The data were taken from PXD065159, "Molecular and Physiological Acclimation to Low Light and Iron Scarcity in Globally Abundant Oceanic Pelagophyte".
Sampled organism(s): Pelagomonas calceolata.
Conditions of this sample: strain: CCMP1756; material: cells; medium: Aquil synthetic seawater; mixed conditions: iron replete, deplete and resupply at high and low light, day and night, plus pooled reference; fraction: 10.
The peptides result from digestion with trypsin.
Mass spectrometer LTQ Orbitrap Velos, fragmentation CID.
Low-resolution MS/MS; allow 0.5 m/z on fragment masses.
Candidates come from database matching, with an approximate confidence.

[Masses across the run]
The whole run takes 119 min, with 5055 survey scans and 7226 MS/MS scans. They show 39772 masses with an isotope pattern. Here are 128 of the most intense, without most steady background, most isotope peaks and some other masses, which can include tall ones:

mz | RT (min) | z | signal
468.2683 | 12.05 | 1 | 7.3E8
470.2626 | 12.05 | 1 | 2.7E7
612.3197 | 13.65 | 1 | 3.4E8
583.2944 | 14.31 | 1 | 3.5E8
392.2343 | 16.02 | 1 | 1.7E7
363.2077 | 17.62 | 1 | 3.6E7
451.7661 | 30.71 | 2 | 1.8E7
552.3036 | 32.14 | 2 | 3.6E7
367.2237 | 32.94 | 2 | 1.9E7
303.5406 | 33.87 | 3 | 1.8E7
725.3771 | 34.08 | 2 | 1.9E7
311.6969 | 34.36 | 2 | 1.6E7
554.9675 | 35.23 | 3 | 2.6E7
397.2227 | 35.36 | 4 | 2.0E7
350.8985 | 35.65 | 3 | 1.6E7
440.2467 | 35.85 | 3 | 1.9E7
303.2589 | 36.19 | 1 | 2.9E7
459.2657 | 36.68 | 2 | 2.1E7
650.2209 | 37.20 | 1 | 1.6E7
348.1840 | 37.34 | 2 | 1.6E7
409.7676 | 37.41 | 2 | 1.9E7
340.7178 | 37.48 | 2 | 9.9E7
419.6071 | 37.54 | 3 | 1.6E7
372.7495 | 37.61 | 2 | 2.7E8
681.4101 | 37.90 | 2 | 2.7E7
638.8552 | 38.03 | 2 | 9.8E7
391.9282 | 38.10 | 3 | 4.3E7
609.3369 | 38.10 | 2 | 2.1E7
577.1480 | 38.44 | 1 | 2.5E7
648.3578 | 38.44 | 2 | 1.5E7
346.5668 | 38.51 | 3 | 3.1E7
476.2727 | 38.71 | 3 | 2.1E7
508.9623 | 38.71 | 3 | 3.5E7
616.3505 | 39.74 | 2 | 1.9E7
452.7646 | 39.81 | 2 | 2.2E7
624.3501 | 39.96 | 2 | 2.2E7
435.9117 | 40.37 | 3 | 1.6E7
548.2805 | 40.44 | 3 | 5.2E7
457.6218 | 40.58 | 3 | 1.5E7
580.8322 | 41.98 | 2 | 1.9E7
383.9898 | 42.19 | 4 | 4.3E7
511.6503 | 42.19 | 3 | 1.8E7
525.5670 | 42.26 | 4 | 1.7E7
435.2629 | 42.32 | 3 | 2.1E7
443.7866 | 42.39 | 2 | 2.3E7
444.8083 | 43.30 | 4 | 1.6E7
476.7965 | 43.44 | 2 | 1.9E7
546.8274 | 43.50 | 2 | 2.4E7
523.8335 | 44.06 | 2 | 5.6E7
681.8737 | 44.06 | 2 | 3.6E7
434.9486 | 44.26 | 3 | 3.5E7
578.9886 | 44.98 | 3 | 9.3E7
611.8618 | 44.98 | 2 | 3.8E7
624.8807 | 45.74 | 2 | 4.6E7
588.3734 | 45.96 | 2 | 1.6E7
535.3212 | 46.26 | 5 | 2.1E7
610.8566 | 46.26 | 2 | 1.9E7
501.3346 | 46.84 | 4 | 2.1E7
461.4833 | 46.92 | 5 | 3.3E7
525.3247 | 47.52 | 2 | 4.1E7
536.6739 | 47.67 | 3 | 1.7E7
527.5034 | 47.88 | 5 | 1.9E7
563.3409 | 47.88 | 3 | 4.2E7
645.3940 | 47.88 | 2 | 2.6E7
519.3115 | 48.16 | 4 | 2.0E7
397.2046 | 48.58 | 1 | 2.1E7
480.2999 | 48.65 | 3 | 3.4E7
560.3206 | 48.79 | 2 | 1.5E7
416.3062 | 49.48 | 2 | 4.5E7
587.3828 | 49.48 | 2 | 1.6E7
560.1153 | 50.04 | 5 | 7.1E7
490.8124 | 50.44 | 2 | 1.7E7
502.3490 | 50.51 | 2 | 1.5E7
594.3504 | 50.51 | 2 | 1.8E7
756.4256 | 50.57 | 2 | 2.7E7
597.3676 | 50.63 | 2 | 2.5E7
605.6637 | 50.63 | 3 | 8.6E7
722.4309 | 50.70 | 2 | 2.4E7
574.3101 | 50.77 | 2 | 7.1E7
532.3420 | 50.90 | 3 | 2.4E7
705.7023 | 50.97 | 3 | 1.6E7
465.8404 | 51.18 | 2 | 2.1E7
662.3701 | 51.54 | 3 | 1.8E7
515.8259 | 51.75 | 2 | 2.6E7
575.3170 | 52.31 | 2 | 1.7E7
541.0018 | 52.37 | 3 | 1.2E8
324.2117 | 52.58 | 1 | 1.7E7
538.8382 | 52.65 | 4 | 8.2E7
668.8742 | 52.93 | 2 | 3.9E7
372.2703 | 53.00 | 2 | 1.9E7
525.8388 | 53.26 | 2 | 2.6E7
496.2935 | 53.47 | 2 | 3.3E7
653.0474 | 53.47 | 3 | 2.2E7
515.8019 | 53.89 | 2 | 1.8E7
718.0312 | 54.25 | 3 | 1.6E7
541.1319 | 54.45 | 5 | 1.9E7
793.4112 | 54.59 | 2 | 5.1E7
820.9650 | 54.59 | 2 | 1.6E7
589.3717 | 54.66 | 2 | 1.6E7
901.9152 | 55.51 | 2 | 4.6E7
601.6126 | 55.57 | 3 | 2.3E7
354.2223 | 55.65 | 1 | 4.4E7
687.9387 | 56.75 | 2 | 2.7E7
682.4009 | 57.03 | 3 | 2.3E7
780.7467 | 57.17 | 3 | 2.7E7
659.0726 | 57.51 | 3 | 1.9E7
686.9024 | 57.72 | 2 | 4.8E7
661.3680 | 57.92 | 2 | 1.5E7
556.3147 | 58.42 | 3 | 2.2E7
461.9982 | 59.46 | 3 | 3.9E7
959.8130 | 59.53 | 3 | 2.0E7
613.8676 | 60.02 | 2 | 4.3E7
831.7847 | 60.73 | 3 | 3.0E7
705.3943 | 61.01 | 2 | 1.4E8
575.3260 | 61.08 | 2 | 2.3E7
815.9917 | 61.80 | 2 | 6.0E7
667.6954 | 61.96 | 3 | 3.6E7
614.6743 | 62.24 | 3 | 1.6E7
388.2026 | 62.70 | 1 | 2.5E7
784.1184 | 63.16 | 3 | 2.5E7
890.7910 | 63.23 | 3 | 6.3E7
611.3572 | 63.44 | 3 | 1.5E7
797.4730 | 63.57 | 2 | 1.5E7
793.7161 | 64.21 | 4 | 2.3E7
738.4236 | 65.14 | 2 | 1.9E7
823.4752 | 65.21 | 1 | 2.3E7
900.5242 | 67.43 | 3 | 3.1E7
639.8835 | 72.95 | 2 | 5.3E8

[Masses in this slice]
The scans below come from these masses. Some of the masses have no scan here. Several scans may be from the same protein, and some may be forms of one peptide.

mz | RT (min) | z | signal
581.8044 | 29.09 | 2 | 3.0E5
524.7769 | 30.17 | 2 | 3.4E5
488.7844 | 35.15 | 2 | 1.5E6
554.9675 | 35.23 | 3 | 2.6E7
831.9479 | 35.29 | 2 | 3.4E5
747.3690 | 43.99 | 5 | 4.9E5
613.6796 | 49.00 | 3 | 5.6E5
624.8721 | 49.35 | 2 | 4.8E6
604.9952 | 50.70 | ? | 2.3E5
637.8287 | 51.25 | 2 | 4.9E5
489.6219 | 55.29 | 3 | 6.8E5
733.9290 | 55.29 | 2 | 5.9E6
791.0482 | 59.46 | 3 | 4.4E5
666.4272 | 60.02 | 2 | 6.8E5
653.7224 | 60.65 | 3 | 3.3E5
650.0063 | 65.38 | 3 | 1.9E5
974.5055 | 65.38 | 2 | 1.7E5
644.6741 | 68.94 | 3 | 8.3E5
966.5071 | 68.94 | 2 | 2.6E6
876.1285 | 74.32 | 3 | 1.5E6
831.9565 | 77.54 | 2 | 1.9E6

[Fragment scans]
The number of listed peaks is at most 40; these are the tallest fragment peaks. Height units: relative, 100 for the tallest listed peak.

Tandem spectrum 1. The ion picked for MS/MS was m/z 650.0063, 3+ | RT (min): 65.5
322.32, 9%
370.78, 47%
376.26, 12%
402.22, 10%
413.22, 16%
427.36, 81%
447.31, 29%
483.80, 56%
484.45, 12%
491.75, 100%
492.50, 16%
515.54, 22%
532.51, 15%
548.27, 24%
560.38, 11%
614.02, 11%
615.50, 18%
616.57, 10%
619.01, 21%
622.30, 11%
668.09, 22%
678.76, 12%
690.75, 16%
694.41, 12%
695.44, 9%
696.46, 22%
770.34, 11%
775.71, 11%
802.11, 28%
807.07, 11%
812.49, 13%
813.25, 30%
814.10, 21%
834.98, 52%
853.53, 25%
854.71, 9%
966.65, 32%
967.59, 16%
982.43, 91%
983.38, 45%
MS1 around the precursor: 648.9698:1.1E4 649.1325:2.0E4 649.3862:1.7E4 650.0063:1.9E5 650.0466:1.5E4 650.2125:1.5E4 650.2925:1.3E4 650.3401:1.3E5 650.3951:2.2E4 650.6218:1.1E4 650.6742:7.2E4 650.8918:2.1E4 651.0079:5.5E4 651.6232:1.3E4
Labelled peaks:
770.34  y6
982.43  y8
491.75  y8^2
402.22  b2
515.54  b3
370.78  b5^2
853.53  b6
427.36  b6^2
966.65  b7
483.80  b7^2
532.51  b8^2
548.27  y9^2 or y4-18
854.71  b6 13C
967.59  b7 13C
983.38  y8 13C
Best candidate: (tmt)-TALQPLLPDGFDM(ox)ER [very likely]
From: Aminomethyltransferase (PECAL_2P10540, A0A8J2SHZ4)

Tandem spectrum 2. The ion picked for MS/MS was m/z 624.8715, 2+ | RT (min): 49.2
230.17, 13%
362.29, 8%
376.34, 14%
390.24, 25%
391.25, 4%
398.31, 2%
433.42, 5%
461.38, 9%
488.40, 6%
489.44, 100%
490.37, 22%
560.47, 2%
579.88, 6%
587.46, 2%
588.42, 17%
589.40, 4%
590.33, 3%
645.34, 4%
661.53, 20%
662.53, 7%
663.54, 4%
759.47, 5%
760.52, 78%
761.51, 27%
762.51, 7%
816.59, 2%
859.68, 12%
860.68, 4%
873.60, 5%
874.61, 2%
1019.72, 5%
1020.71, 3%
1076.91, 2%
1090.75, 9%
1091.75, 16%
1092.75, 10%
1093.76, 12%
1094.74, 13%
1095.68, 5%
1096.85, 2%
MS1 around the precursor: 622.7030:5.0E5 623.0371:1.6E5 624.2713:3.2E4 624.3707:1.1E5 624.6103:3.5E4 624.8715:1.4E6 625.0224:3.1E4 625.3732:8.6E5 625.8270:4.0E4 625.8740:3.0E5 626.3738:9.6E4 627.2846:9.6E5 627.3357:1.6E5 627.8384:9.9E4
Labelled peaks:
376.34  y1
489.44  y2
661.53  y4
760.52  y5
859.68  y6
390.24  b1
588.42  b3
645.34  b4
873.60  b6
587.46  y3-17
362.29  a1
461.38  a2
560.47  a3
391.25  b1 13C
490.37  y2 13C
589.40  b3 13C
662.53  y4 13C
761.51  y5 13C
860.68  y6 13C
874.61  b6 13C
Best candidate: (tmt)-C(cam)VVGDIK(tmt) [near certain]
From: Aminomethyltransferase (PECAL_2P10540, A0A8J2SHZ4)

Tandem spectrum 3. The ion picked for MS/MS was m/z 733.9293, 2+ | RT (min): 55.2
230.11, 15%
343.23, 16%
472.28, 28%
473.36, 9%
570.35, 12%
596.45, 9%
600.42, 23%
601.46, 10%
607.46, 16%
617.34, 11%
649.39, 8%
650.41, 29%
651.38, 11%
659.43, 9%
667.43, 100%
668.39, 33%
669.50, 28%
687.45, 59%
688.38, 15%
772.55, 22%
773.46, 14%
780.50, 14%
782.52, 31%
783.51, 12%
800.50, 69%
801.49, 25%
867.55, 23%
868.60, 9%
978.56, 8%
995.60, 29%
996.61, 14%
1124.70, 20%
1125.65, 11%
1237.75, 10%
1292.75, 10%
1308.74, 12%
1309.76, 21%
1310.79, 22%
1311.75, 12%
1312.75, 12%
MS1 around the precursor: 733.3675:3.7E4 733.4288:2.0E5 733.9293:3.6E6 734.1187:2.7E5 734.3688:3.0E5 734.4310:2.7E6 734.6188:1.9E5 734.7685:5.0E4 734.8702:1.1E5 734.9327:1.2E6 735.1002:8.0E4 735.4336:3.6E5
Labelled peaks:
473.36  y4
570.35  y5
667.43  y6
780.50  y7
867.55  y8
995.60  y9
1124.70  y10
343.23  b1
472.28  b2
600.42  b3
687.45  b4
800.50  b5
1292.75  b10
649.39  y6-18
650.41  y6-17
978.56  y9-17
782.52  b5-18
659.43  a4
772.55  a5
601.46  b3 13C
651.38  y6-17 13C
668.39  y6 13C
688.38  b4 13C
801.49  b5 13C
868.60  y8 13C
996.61  y9 13C
1125.65  y10 13C
Best candidate: (tmt)-LEQSLPPGLQR [near certain]
From: 60S ribosomal protein L38 (PECAL_3P16200, A0A8J2SG76)

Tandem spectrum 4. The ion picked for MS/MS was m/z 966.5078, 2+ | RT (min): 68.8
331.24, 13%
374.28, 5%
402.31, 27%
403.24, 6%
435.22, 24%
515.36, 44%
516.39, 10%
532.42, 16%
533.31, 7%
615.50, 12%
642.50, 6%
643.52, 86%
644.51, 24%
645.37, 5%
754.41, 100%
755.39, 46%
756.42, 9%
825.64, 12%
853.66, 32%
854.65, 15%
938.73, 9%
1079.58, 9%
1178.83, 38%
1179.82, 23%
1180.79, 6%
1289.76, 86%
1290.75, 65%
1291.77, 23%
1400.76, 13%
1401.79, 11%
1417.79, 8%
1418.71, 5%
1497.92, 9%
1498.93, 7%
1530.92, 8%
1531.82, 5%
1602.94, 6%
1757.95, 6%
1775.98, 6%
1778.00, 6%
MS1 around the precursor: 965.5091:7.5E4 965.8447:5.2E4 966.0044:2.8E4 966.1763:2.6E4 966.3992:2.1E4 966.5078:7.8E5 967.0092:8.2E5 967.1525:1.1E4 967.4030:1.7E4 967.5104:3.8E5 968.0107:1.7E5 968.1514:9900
Against scan 1, the neutral mass is about 16.00 Da lighter. The peaks in common include that scan's b2, b3 and b6. Moved by the same mass: scan 1's y6 to 754.41.
Labelled peaks:
435.22  y3
754.41  y6
1079.58  y9
1289.76  y11
1417.79  y12
1530.92  y13
331.24  b1
402.31  b2
515.36  b3
643.52  b4
853.66  b6
1178.83  b9
1497.92  b12
1757.95  b14
1400.76  y12-17
374.28  a2
615.50  a4
825.64  a6
938.73  a7
403.24  b2 13C
516.39  b3 13C
644.51  b4 13C
755.39  y6 13C
854.65  b6 13C
1179.82  b9 13C
1290.75  y11 13C
1401.79  y12-17 13C
1418.71  y12 13C
1498.93  b12 13C
1531.82  y13 13C
Best candidate: (tmt)-TALQPLLPDGFDMER [near certain]
From: Aminomethyltransferase (PECAL_2P10540, A0A8J2SHZ4)

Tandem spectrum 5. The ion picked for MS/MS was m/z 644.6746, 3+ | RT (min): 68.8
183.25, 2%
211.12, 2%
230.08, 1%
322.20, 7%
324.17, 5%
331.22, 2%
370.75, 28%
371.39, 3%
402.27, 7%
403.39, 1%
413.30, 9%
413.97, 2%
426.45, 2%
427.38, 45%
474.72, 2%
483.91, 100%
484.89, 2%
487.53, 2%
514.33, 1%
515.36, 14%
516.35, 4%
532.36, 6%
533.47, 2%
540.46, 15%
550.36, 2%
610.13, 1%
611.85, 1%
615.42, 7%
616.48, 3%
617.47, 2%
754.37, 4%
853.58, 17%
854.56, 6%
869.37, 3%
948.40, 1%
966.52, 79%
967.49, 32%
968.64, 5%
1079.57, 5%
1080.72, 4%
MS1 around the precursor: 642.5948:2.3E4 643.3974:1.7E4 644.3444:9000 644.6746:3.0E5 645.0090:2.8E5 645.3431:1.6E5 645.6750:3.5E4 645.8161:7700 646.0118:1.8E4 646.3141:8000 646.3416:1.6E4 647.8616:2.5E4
The same neutral mass as scan 4, in a different charge state and at about the same time. The peaks in common include scan 4's b1, b2, b3, b6, y6 and y9.
Labelled peaks:
550.36  y4
754.37  y6
869.37  y7
966.52  y8
1079.57  y9
540.46  y9^2
331.22  b1
402.27  b2
515.36  b3
322.20  b4^2
370.75  b5^2
853.58  b6
427.38  b6^2
615.42  a4
483.91  y8^2 or b7^2
403.39  b2 13C
516.35  b3 13C
854.56  b6 13C
967.49  y8 13C
1080.72  y9 13C
Best candidate: (tmt)-TALQPLLPDGFDMER [near certain]
From: Aminomethyltransferase (PECAL_2P10540, A0A8J2SHZ4)

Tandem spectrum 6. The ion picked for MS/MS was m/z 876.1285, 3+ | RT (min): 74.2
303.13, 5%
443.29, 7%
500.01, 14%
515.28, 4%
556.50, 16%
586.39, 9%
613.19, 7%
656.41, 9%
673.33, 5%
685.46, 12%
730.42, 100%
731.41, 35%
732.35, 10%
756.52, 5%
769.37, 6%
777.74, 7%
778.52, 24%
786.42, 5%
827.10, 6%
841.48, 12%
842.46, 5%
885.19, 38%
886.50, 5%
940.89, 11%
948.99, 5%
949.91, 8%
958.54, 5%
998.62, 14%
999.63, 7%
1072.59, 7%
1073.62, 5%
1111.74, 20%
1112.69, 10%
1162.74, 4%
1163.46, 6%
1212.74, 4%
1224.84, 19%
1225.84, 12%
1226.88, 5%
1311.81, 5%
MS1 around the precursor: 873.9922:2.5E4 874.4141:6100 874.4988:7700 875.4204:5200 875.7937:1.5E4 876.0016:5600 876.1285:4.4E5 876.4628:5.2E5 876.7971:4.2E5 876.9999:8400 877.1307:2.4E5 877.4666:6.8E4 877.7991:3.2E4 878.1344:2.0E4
Labelled peaks:
303.13  y3
730.42  y7
958.54  y9
1072.59  y10
515.28  b3
586.39  b4
685.46  b5
756.52  b6
443.29  b7^2
998.62  b8
500.01  b8^2
1111.74  b9
556.50  b9^2
1224.84  b10
1311.81  b11
656.41  b11^2
948.99  b16^2
1162.74  b20^2
841.48  y8-18
731.41  y7 13C
999.63  b8 13C
1073.62  y10 13C
1112.69  b9 13C
1225.84  b10 13C
Best candidate: (tmt)-DAVAVAELLLSNENVEPC(cam)GLGAR [near certain]
From: Aminomethyltransferase (PECAL_2P10540, A0A8J2SHZ4)

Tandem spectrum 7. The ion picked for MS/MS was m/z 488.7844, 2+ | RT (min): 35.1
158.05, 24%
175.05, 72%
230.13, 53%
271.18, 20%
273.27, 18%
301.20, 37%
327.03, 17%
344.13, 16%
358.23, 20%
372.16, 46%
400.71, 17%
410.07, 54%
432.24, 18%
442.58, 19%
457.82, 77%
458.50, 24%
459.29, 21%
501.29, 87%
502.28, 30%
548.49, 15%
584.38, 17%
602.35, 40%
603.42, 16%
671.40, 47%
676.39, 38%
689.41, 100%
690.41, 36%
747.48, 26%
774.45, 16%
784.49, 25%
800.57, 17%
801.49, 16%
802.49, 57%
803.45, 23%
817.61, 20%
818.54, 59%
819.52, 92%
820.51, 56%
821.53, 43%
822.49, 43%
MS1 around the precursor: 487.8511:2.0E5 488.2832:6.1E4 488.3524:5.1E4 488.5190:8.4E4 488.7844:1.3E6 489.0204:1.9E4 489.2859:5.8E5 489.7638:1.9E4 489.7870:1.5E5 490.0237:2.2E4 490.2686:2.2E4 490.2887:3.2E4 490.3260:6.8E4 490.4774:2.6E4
Labelled peaks:
175.05  y1
676.39  y6
301.20  b1
372.16  b2
501.29  b3
602.35  b4
689.41  b5
802.49  b6
158.05  y1-17
271.18  y2-17
358.23  y3-17
584.38  b4-18
671.40  b5-18
784.49  b6-18
273.27  a1
344.13  a2
774.45  a6
502.28  b3 13C
603.42  b4 13C
690.41  b5 13C
803.45  b6 13C
Best candidate: (tmt)-AAETSLR [near certain]
From: DhaK domain-containing protein (PCAL00307_LOCUS17446, A0A7S4EBD5)

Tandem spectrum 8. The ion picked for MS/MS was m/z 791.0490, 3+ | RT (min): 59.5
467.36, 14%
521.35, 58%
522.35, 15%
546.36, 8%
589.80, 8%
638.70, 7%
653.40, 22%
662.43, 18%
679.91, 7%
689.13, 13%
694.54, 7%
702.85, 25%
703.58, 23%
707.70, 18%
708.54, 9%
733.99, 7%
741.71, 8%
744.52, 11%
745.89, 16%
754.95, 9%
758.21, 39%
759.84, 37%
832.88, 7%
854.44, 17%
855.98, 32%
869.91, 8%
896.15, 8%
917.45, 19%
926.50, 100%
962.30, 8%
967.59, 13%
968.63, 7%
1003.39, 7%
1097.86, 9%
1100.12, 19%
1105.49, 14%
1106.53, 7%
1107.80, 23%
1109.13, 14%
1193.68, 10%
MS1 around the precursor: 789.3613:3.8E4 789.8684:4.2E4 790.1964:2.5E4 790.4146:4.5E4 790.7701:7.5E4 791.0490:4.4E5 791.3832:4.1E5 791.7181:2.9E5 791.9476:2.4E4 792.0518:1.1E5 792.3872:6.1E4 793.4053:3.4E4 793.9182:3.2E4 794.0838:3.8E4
Labelled peaks:
521.35  y4
854.44  y7
967.59  y8
1193.68  y10
662.43  b4
467.36  b6^2
546.36  b8^2
589.80  b9^2
702.85  b11^2
759.84  b12^2
832.88  b13^2
522.35  y4 13C
968.63  y8 13C
Best candidate: (tmt)-ETSDRDASSPELFADAFQR [near certain]
From: ubiquitinyl hydrolase 1 (PECAL_5P15380, A0A8J2SV73)

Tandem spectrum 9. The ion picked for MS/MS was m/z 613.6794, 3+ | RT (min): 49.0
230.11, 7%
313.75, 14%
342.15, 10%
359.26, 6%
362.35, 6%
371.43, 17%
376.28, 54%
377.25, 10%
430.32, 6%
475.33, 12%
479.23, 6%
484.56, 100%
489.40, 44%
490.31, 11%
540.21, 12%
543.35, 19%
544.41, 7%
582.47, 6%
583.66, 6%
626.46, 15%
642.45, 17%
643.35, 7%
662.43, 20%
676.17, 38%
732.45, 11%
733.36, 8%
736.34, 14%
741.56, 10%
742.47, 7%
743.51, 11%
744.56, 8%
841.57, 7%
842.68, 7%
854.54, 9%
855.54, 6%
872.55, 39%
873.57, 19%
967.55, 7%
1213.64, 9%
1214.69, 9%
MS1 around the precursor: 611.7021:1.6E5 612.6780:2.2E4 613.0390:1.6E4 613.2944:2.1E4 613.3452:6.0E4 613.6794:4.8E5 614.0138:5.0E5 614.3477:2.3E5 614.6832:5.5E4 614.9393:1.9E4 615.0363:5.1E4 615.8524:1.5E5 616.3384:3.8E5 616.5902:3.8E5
Labelled peaks:
376.28  y1
489.40  y2
626.46  y3
313.75  y3^2
741.56  y4
371.43  y4^2
967.55  y6
484.56  y6^2
359.26  b1
430.32  b2
543.35  b3
642.45  b4
743.51  b5
872.55  b6
1213.64  b9
676.17  b10^2
475.33  y6-18^2
854.54  b6-18
377.25  y1 13C
490.31  y2 13C
544.41  b3 13C
643.35  b4 13C
855.54  b6-18 13C
873.57  b6 13C
Best candidate: (tmt)-EALVTEPEDHIK(tmt) [near certain]
From: Sperm-associated antigen 6 (PECAL_5P09470, A0A8J2ST48)

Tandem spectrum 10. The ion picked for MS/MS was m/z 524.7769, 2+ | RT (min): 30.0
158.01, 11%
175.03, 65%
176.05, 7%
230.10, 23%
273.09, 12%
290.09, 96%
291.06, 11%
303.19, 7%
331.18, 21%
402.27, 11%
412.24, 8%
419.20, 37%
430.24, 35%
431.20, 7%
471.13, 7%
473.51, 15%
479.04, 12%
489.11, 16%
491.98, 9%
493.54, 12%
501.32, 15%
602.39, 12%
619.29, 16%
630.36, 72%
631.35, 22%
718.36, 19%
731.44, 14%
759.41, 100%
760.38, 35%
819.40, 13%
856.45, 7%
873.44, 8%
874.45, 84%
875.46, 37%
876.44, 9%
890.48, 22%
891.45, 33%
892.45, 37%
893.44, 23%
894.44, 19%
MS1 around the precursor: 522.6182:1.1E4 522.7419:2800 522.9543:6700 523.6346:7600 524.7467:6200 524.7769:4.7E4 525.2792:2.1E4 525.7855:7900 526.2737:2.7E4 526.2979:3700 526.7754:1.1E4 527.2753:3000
Labelled peaks:
175.03  y1
290.09  y2
419.20  y3
619.29  y5
718.36  y6
331.18  b1
430.24  b2
501.32  b3
630.36  b4
759.41  b5
874.45  b6
158.01  y1-17
273.09  y2-17
412.24  b2-18
856.45  b6-18
303.19  a1
402.27  a2
731.44  a5
431.20  b2 13C
631.35  b4 13C
760.38  b5 13C
875.46  b6 13C
Best candidate: (tmt)-TVAEEDR [near certain]
From: Integrin alpha-2 domain-containing protein (PECAL_4P08630, A0A8J2X0J0)

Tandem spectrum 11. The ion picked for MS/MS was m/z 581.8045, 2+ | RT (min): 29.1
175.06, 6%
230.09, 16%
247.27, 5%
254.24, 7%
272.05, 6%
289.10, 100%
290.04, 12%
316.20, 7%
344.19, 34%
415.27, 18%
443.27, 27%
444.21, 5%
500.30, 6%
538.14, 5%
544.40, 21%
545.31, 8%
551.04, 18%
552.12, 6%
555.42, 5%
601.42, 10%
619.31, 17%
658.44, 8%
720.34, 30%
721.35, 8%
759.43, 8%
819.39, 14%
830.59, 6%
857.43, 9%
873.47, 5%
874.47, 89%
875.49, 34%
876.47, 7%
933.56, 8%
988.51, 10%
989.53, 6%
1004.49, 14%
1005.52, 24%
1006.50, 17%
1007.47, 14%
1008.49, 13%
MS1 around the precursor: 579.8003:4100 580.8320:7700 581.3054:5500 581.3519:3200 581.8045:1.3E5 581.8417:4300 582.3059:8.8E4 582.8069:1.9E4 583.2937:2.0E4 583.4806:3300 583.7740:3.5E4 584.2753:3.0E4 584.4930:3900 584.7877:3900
Labelled peaks:
175.06  y1
289.10  y3
619.31  y7
720.34  y8
819.39  y9
344.19  b1
443.27  b2
544.40  b3
601.42  b4
658.44  b5
759.43  b6
874.47  b7
988.51  b9
857.43  b7-17
316.20  a1
415.27  a2
444.21  b2 13C
721.35  y8 13C
875.49  b7 13C
989.53  b9 13C
Best candidate: (tmt)-NVTGGTDGGR [near certain]
From: Cysteine-rich PDZ-binding protein (PECAL_1P05040, A0A8J2S3T4)

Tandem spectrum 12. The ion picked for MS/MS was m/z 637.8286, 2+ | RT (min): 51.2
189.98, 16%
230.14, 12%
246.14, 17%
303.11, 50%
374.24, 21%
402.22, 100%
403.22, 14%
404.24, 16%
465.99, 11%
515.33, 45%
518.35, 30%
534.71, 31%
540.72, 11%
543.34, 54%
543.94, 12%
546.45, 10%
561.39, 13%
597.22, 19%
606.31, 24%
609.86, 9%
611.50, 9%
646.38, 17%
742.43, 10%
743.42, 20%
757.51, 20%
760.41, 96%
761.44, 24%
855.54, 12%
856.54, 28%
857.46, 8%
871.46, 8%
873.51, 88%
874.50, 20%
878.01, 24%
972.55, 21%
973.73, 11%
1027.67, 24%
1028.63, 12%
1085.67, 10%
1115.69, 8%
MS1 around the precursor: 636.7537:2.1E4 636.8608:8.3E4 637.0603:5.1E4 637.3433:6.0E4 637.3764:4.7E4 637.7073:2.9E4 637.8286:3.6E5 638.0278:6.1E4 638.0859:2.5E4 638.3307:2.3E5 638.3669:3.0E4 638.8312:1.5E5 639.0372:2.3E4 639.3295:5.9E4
Labelled peaks:
404.24  y3
518.35  y4
646.38  y5
760.41  y6
873.51  y7
1085.67  y9
543.34  y9^2
189.98  b1
402.22  b3
515.33  b4
757.51  b6
871.46  b7
742.43  y6-18
743.42  y6-17
855.54  y7-18
856.54  y7-17
374.24  a3
303.11  b2 or y2
972.55  y8 or b8
403.22  b3 13C
761.44  y6 13C
857.46  y7-17 13C
874.50  y7 13C
Best candidate: (ac)-M(ox)LVLNQNTQR [near certain]
From: T-complex protein 1 subunit gamma (PECAL_6P14280, A0A8J2X7E5)

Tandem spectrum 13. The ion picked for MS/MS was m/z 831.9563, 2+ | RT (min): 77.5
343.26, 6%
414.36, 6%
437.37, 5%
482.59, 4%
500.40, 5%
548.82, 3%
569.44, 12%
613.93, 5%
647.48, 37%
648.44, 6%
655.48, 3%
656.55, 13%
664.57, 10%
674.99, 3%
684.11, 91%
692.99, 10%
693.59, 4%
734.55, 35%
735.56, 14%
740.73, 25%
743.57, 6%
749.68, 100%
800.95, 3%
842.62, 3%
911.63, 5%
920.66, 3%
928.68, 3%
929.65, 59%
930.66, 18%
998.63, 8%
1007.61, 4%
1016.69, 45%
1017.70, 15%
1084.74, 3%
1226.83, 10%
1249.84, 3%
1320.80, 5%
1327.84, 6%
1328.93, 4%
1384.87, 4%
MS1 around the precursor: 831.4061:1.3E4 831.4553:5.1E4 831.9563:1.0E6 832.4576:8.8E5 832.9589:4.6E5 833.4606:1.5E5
Labelled peaks:
437.37  y4
647.48  y6
734.55  y7
920.66  y8
1007.61  y9
1249.84  y13
1320.80  y14
343.26  b1
414.36  b2
656.55  b6
743.57  b7
929.65  b8
1016.69  b9
1226.83  b11
1327.84  b12
1384.87  b13
911.63  b8-18
998.63  b9-18
500.40  a4
648.44  y6 13C
735.56  y7 13C
930.66  b8 13C
1017.70  b9 13C
1328.93  b12 13C
Best candidate: (tmt)-IAGGGASWSPLTGLF [near certain]
From: Uncharacterized protein (PCAL00307_LOCUS3021, A0A7S4E3E3)

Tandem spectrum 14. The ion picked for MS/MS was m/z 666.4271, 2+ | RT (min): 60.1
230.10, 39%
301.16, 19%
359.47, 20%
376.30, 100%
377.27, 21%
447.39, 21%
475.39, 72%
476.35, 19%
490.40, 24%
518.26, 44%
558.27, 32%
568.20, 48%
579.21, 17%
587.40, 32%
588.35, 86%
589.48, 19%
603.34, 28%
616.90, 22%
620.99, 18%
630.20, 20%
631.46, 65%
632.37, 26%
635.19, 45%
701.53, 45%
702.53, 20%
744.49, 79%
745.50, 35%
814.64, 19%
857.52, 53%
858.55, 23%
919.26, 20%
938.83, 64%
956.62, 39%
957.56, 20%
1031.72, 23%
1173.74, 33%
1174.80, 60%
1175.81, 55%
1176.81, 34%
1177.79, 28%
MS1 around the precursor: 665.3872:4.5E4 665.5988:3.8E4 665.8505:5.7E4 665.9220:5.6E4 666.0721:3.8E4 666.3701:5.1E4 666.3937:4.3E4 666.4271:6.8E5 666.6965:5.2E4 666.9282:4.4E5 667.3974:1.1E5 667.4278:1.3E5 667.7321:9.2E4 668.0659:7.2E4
Labelled peaks:
376.30  y1
475.39  y2
588.35  y3
701.53  y4
814.64  y5
1031.72  y7
301.16  b1
518.26  b3
631.46  b4
744.49  b5
857.52  b6
956.62  b7
490.40  a3
603.34  a4
377.27  y1 13C
476.35  y2 13C
589.48  y3 13C
632.37  b4 13C
702.53  y4 13C
745.50  b5 13C
858.55  b6 13C
957.56  b7 13C
Best candidate: (tmt)-AGC(cam)LLIVK(tmt) [near certain]
From: DhaK domain-containing protein (PCAL00307_LOCUS17446, A0A7S4EBD5)

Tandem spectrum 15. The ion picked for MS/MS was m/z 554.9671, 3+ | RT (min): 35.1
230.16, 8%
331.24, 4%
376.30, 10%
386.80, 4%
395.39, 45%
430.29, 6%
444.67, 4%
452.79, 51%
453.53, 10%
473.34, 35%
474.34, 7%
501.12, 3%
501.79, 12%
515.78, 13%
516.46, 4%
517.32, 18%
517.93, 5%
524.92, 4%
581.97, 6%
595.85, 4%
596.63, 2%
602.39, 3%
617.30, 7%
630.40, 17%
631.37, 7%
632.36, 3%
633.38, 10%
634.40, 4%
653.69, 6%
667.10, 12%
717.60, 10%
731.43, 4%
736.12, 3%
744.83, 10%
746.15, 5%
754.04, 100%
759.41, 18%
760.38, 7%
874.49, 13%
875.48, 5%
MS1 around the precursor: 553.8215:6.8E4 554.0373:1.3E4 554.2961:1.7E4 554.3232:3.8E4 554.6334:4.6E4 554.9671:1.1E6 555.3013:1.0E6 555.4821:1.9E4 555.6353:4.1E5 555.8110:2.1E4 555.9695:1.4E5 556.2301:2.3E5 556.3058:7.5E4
Relative to scan 10, the neutral mass is about 614.34 Da heavier. Shared peaks include scan 10's b1, b2, b4, b5 and b6.
Labelled peaks:
376.30  y1
473.34  y2
633.38  y3
395.39  y4^2
452.79  y5^2
517.32  y6^2
581.97  y7^2
617.30  y8^2
667.10  y9^2
331.24  b1
430.29  b2
630.40  b4
759.41  b5
874.49  b6
515.78  b7^2
595.85  b8^2
602.39  a4
474.34  y2 13C
631.37  b4 13C
634.40  y3 13C
760.38  b5 13C
875.48  b6 13C
Best candidate: (tmt)-TVAEEDRC(cam)PK(tmt) [near certain]
From: Integrin alpha-2 domain-containing protein (PECAL_4P08630, A0A8J2X0J0)

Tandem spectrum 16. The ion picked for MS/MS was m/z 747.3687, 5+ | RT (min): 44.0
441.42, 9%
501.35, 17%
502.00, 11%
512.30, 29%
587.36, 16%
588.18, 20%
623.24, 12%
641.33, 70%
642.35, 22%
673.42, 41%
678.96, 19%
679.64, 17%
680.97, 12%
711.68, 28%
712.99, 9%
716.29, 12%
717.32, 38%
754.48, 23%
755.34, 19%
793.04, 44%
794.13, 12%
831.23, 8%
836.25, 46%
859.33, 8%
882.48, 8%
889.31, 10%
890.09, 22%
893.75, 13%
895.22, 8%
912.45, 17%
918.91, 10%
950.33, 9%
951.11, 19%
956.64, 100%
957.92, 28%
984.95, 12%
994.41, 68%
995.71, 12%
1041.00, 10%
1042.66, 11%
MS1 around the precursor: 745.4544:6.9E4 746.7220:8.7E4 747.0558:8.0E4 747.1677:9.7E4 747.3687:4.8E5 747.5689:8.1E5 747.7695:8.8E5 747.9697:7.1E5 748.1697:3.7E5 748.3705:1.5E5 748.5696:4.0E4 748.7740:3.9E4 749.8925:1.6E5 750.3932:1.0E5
Labelled peaks:
441.42  y3
512.30  y4
641.33  y5
754.48  y6
859.33  y14^2
680.97  b7^2
711.68  b12^3
793.04  b14^3
836.25  b15^3
642.35  y5 13C
Best candidate: (tmt)-QK(tmt)EEC(cam)LNANNK(tmt)DEDEC(cam)SNLIEAHER [very likely]
From: Integrin alpha-2 domain-containing protein (PECAL_4P08630, A0A8J2X0J0)

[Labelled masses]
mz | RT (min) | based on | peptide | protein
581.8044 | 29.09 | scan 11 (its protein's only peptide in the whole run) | (tmt)-NVTGGTDGGR | Cysteine-rich PDZ-binding protein (A0A8J2S3T4) (rests on one peptide)
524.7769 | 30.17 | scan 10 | (tmt)-TVAEEDR | Integrin alpha-2 domain-containing protein (A0A8J2X0J0)
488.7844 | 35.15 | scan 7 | (tmt)-AAETSLR | DhaK domain-containing protein (A0A7S4EBD5)
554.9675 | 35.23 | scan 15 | (tmt)-TVAEEDRC(cam)PK(tmt) | Integrin alpha-2 domain-containing protein (A0A8J2X0J0)
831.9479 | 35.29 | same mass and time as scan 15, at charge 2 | (tmt)-TVAEEDRC(cam)PK(tmt) | Integrin alpha-2 domain-containing protein (A0A8J2X0J0)
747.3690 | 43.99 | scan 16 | (tmt)-QK(tmt)EEC(cam)LNANNK(tmt)DEDEC(cam)SNLIEAHER | Integrin alpha-2 domain-containing protein (A0A8J2X0J0)
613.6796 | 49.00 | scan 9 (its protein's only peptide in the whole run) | (tmt)-EALVTEPEDHIK(tmt) | Sperm-associated antigen 6 (A0A8J2ST48) (rests on one peptide)
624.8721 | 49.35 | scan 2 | (tmt)-C(cam)VVGDIK(tmt) | Aminomethyltransferase (A0A8J2SHZ4)
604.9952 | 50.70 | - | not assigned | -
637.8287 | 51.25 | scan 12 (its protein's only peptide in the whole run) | (ac)-M(ox)LVLNQNTQR | T-complex protein 1 subunit gamma (A0A8J2X7E5) (rests on one peptide)
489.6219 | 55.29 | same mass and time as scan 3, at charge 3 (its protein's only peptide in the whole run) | (tmt)-LEQSLPPGLQR | 60S ribosomal protein L38 (A0A8J2SG76) (rests on one peptide)
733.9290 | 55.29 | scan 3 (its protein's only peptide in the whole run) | (tmt)-LEQSLPPGLQR | 60S ribosomal protein L38 (A0A8J2SG76) (rests on one peptide)
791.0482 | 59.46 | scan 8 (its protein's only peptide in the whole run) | (tmt)-ETSDRDASSPELFADAFQR | ubiquitinyl hydrolase 1 (A0A8J2SV73) (rests on one peptide)
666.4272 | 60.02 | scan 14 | (tmt)-AGC(cam)LLIVK(tmt) | DhaK domain-containing protein (A0A7S4EBD5)
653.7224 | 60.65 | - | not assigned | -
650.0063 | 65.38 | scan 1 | (tmt)-TALQPLLPDGFDM(ox)ER | Aminomethyltransferase (A0A8J2SHZ4)
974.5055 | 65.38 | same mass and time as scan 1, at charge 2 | (tmt)-TALQPLLPDGFDM(ox)ER | Aminomethyltransferase (A0A8J2SHZ4)
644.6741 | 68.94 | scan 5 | (tmt)-TALQPLLPDGFDMER | Aminomethyltransferase (A0A8J2SHZ4)
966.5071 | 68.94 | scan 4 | (tmt)-TALQPLLPDGFDMER | Aminomethyltransferase (A0A8J2SHZ4)
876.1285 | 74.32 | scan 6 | (tmt)-DAVAVAELLLSNENVEPC(cam)GLGAR | Aminomethyltransferase (A0A8J2SHZ4)
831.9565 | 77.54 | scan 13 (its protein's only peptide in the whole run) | (tmt)-IAGGGASWSPLTGLF | Uncharacterized protein (A0A7S4E3E3) (rests on one peptide)

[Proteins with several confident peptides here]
- Scans 1, 2, 4, 5 and 6: 3 peptides of Aminomethyltransferase (PECAL_2P10540, A0A8J2SHZ4). These scans cover residues 94-100, 181-195 and 233-255 of its 404 residues.
- Scans 7 and 14: 2 peptides of DhaK domain-containing protein (PCAL00307_LOCUS17446, A0A7S4EBD5). These scans cover residues 154-161 and 502-508 of its 615 residues.
- Scans 10, 15 and 16: 3 peptides of Integrin alpha-2 domain-containing protein (PECAL_4P08630, A0A8J2X0J0). These scans cover residues 72-81 and 85-109 of its 1380 residues.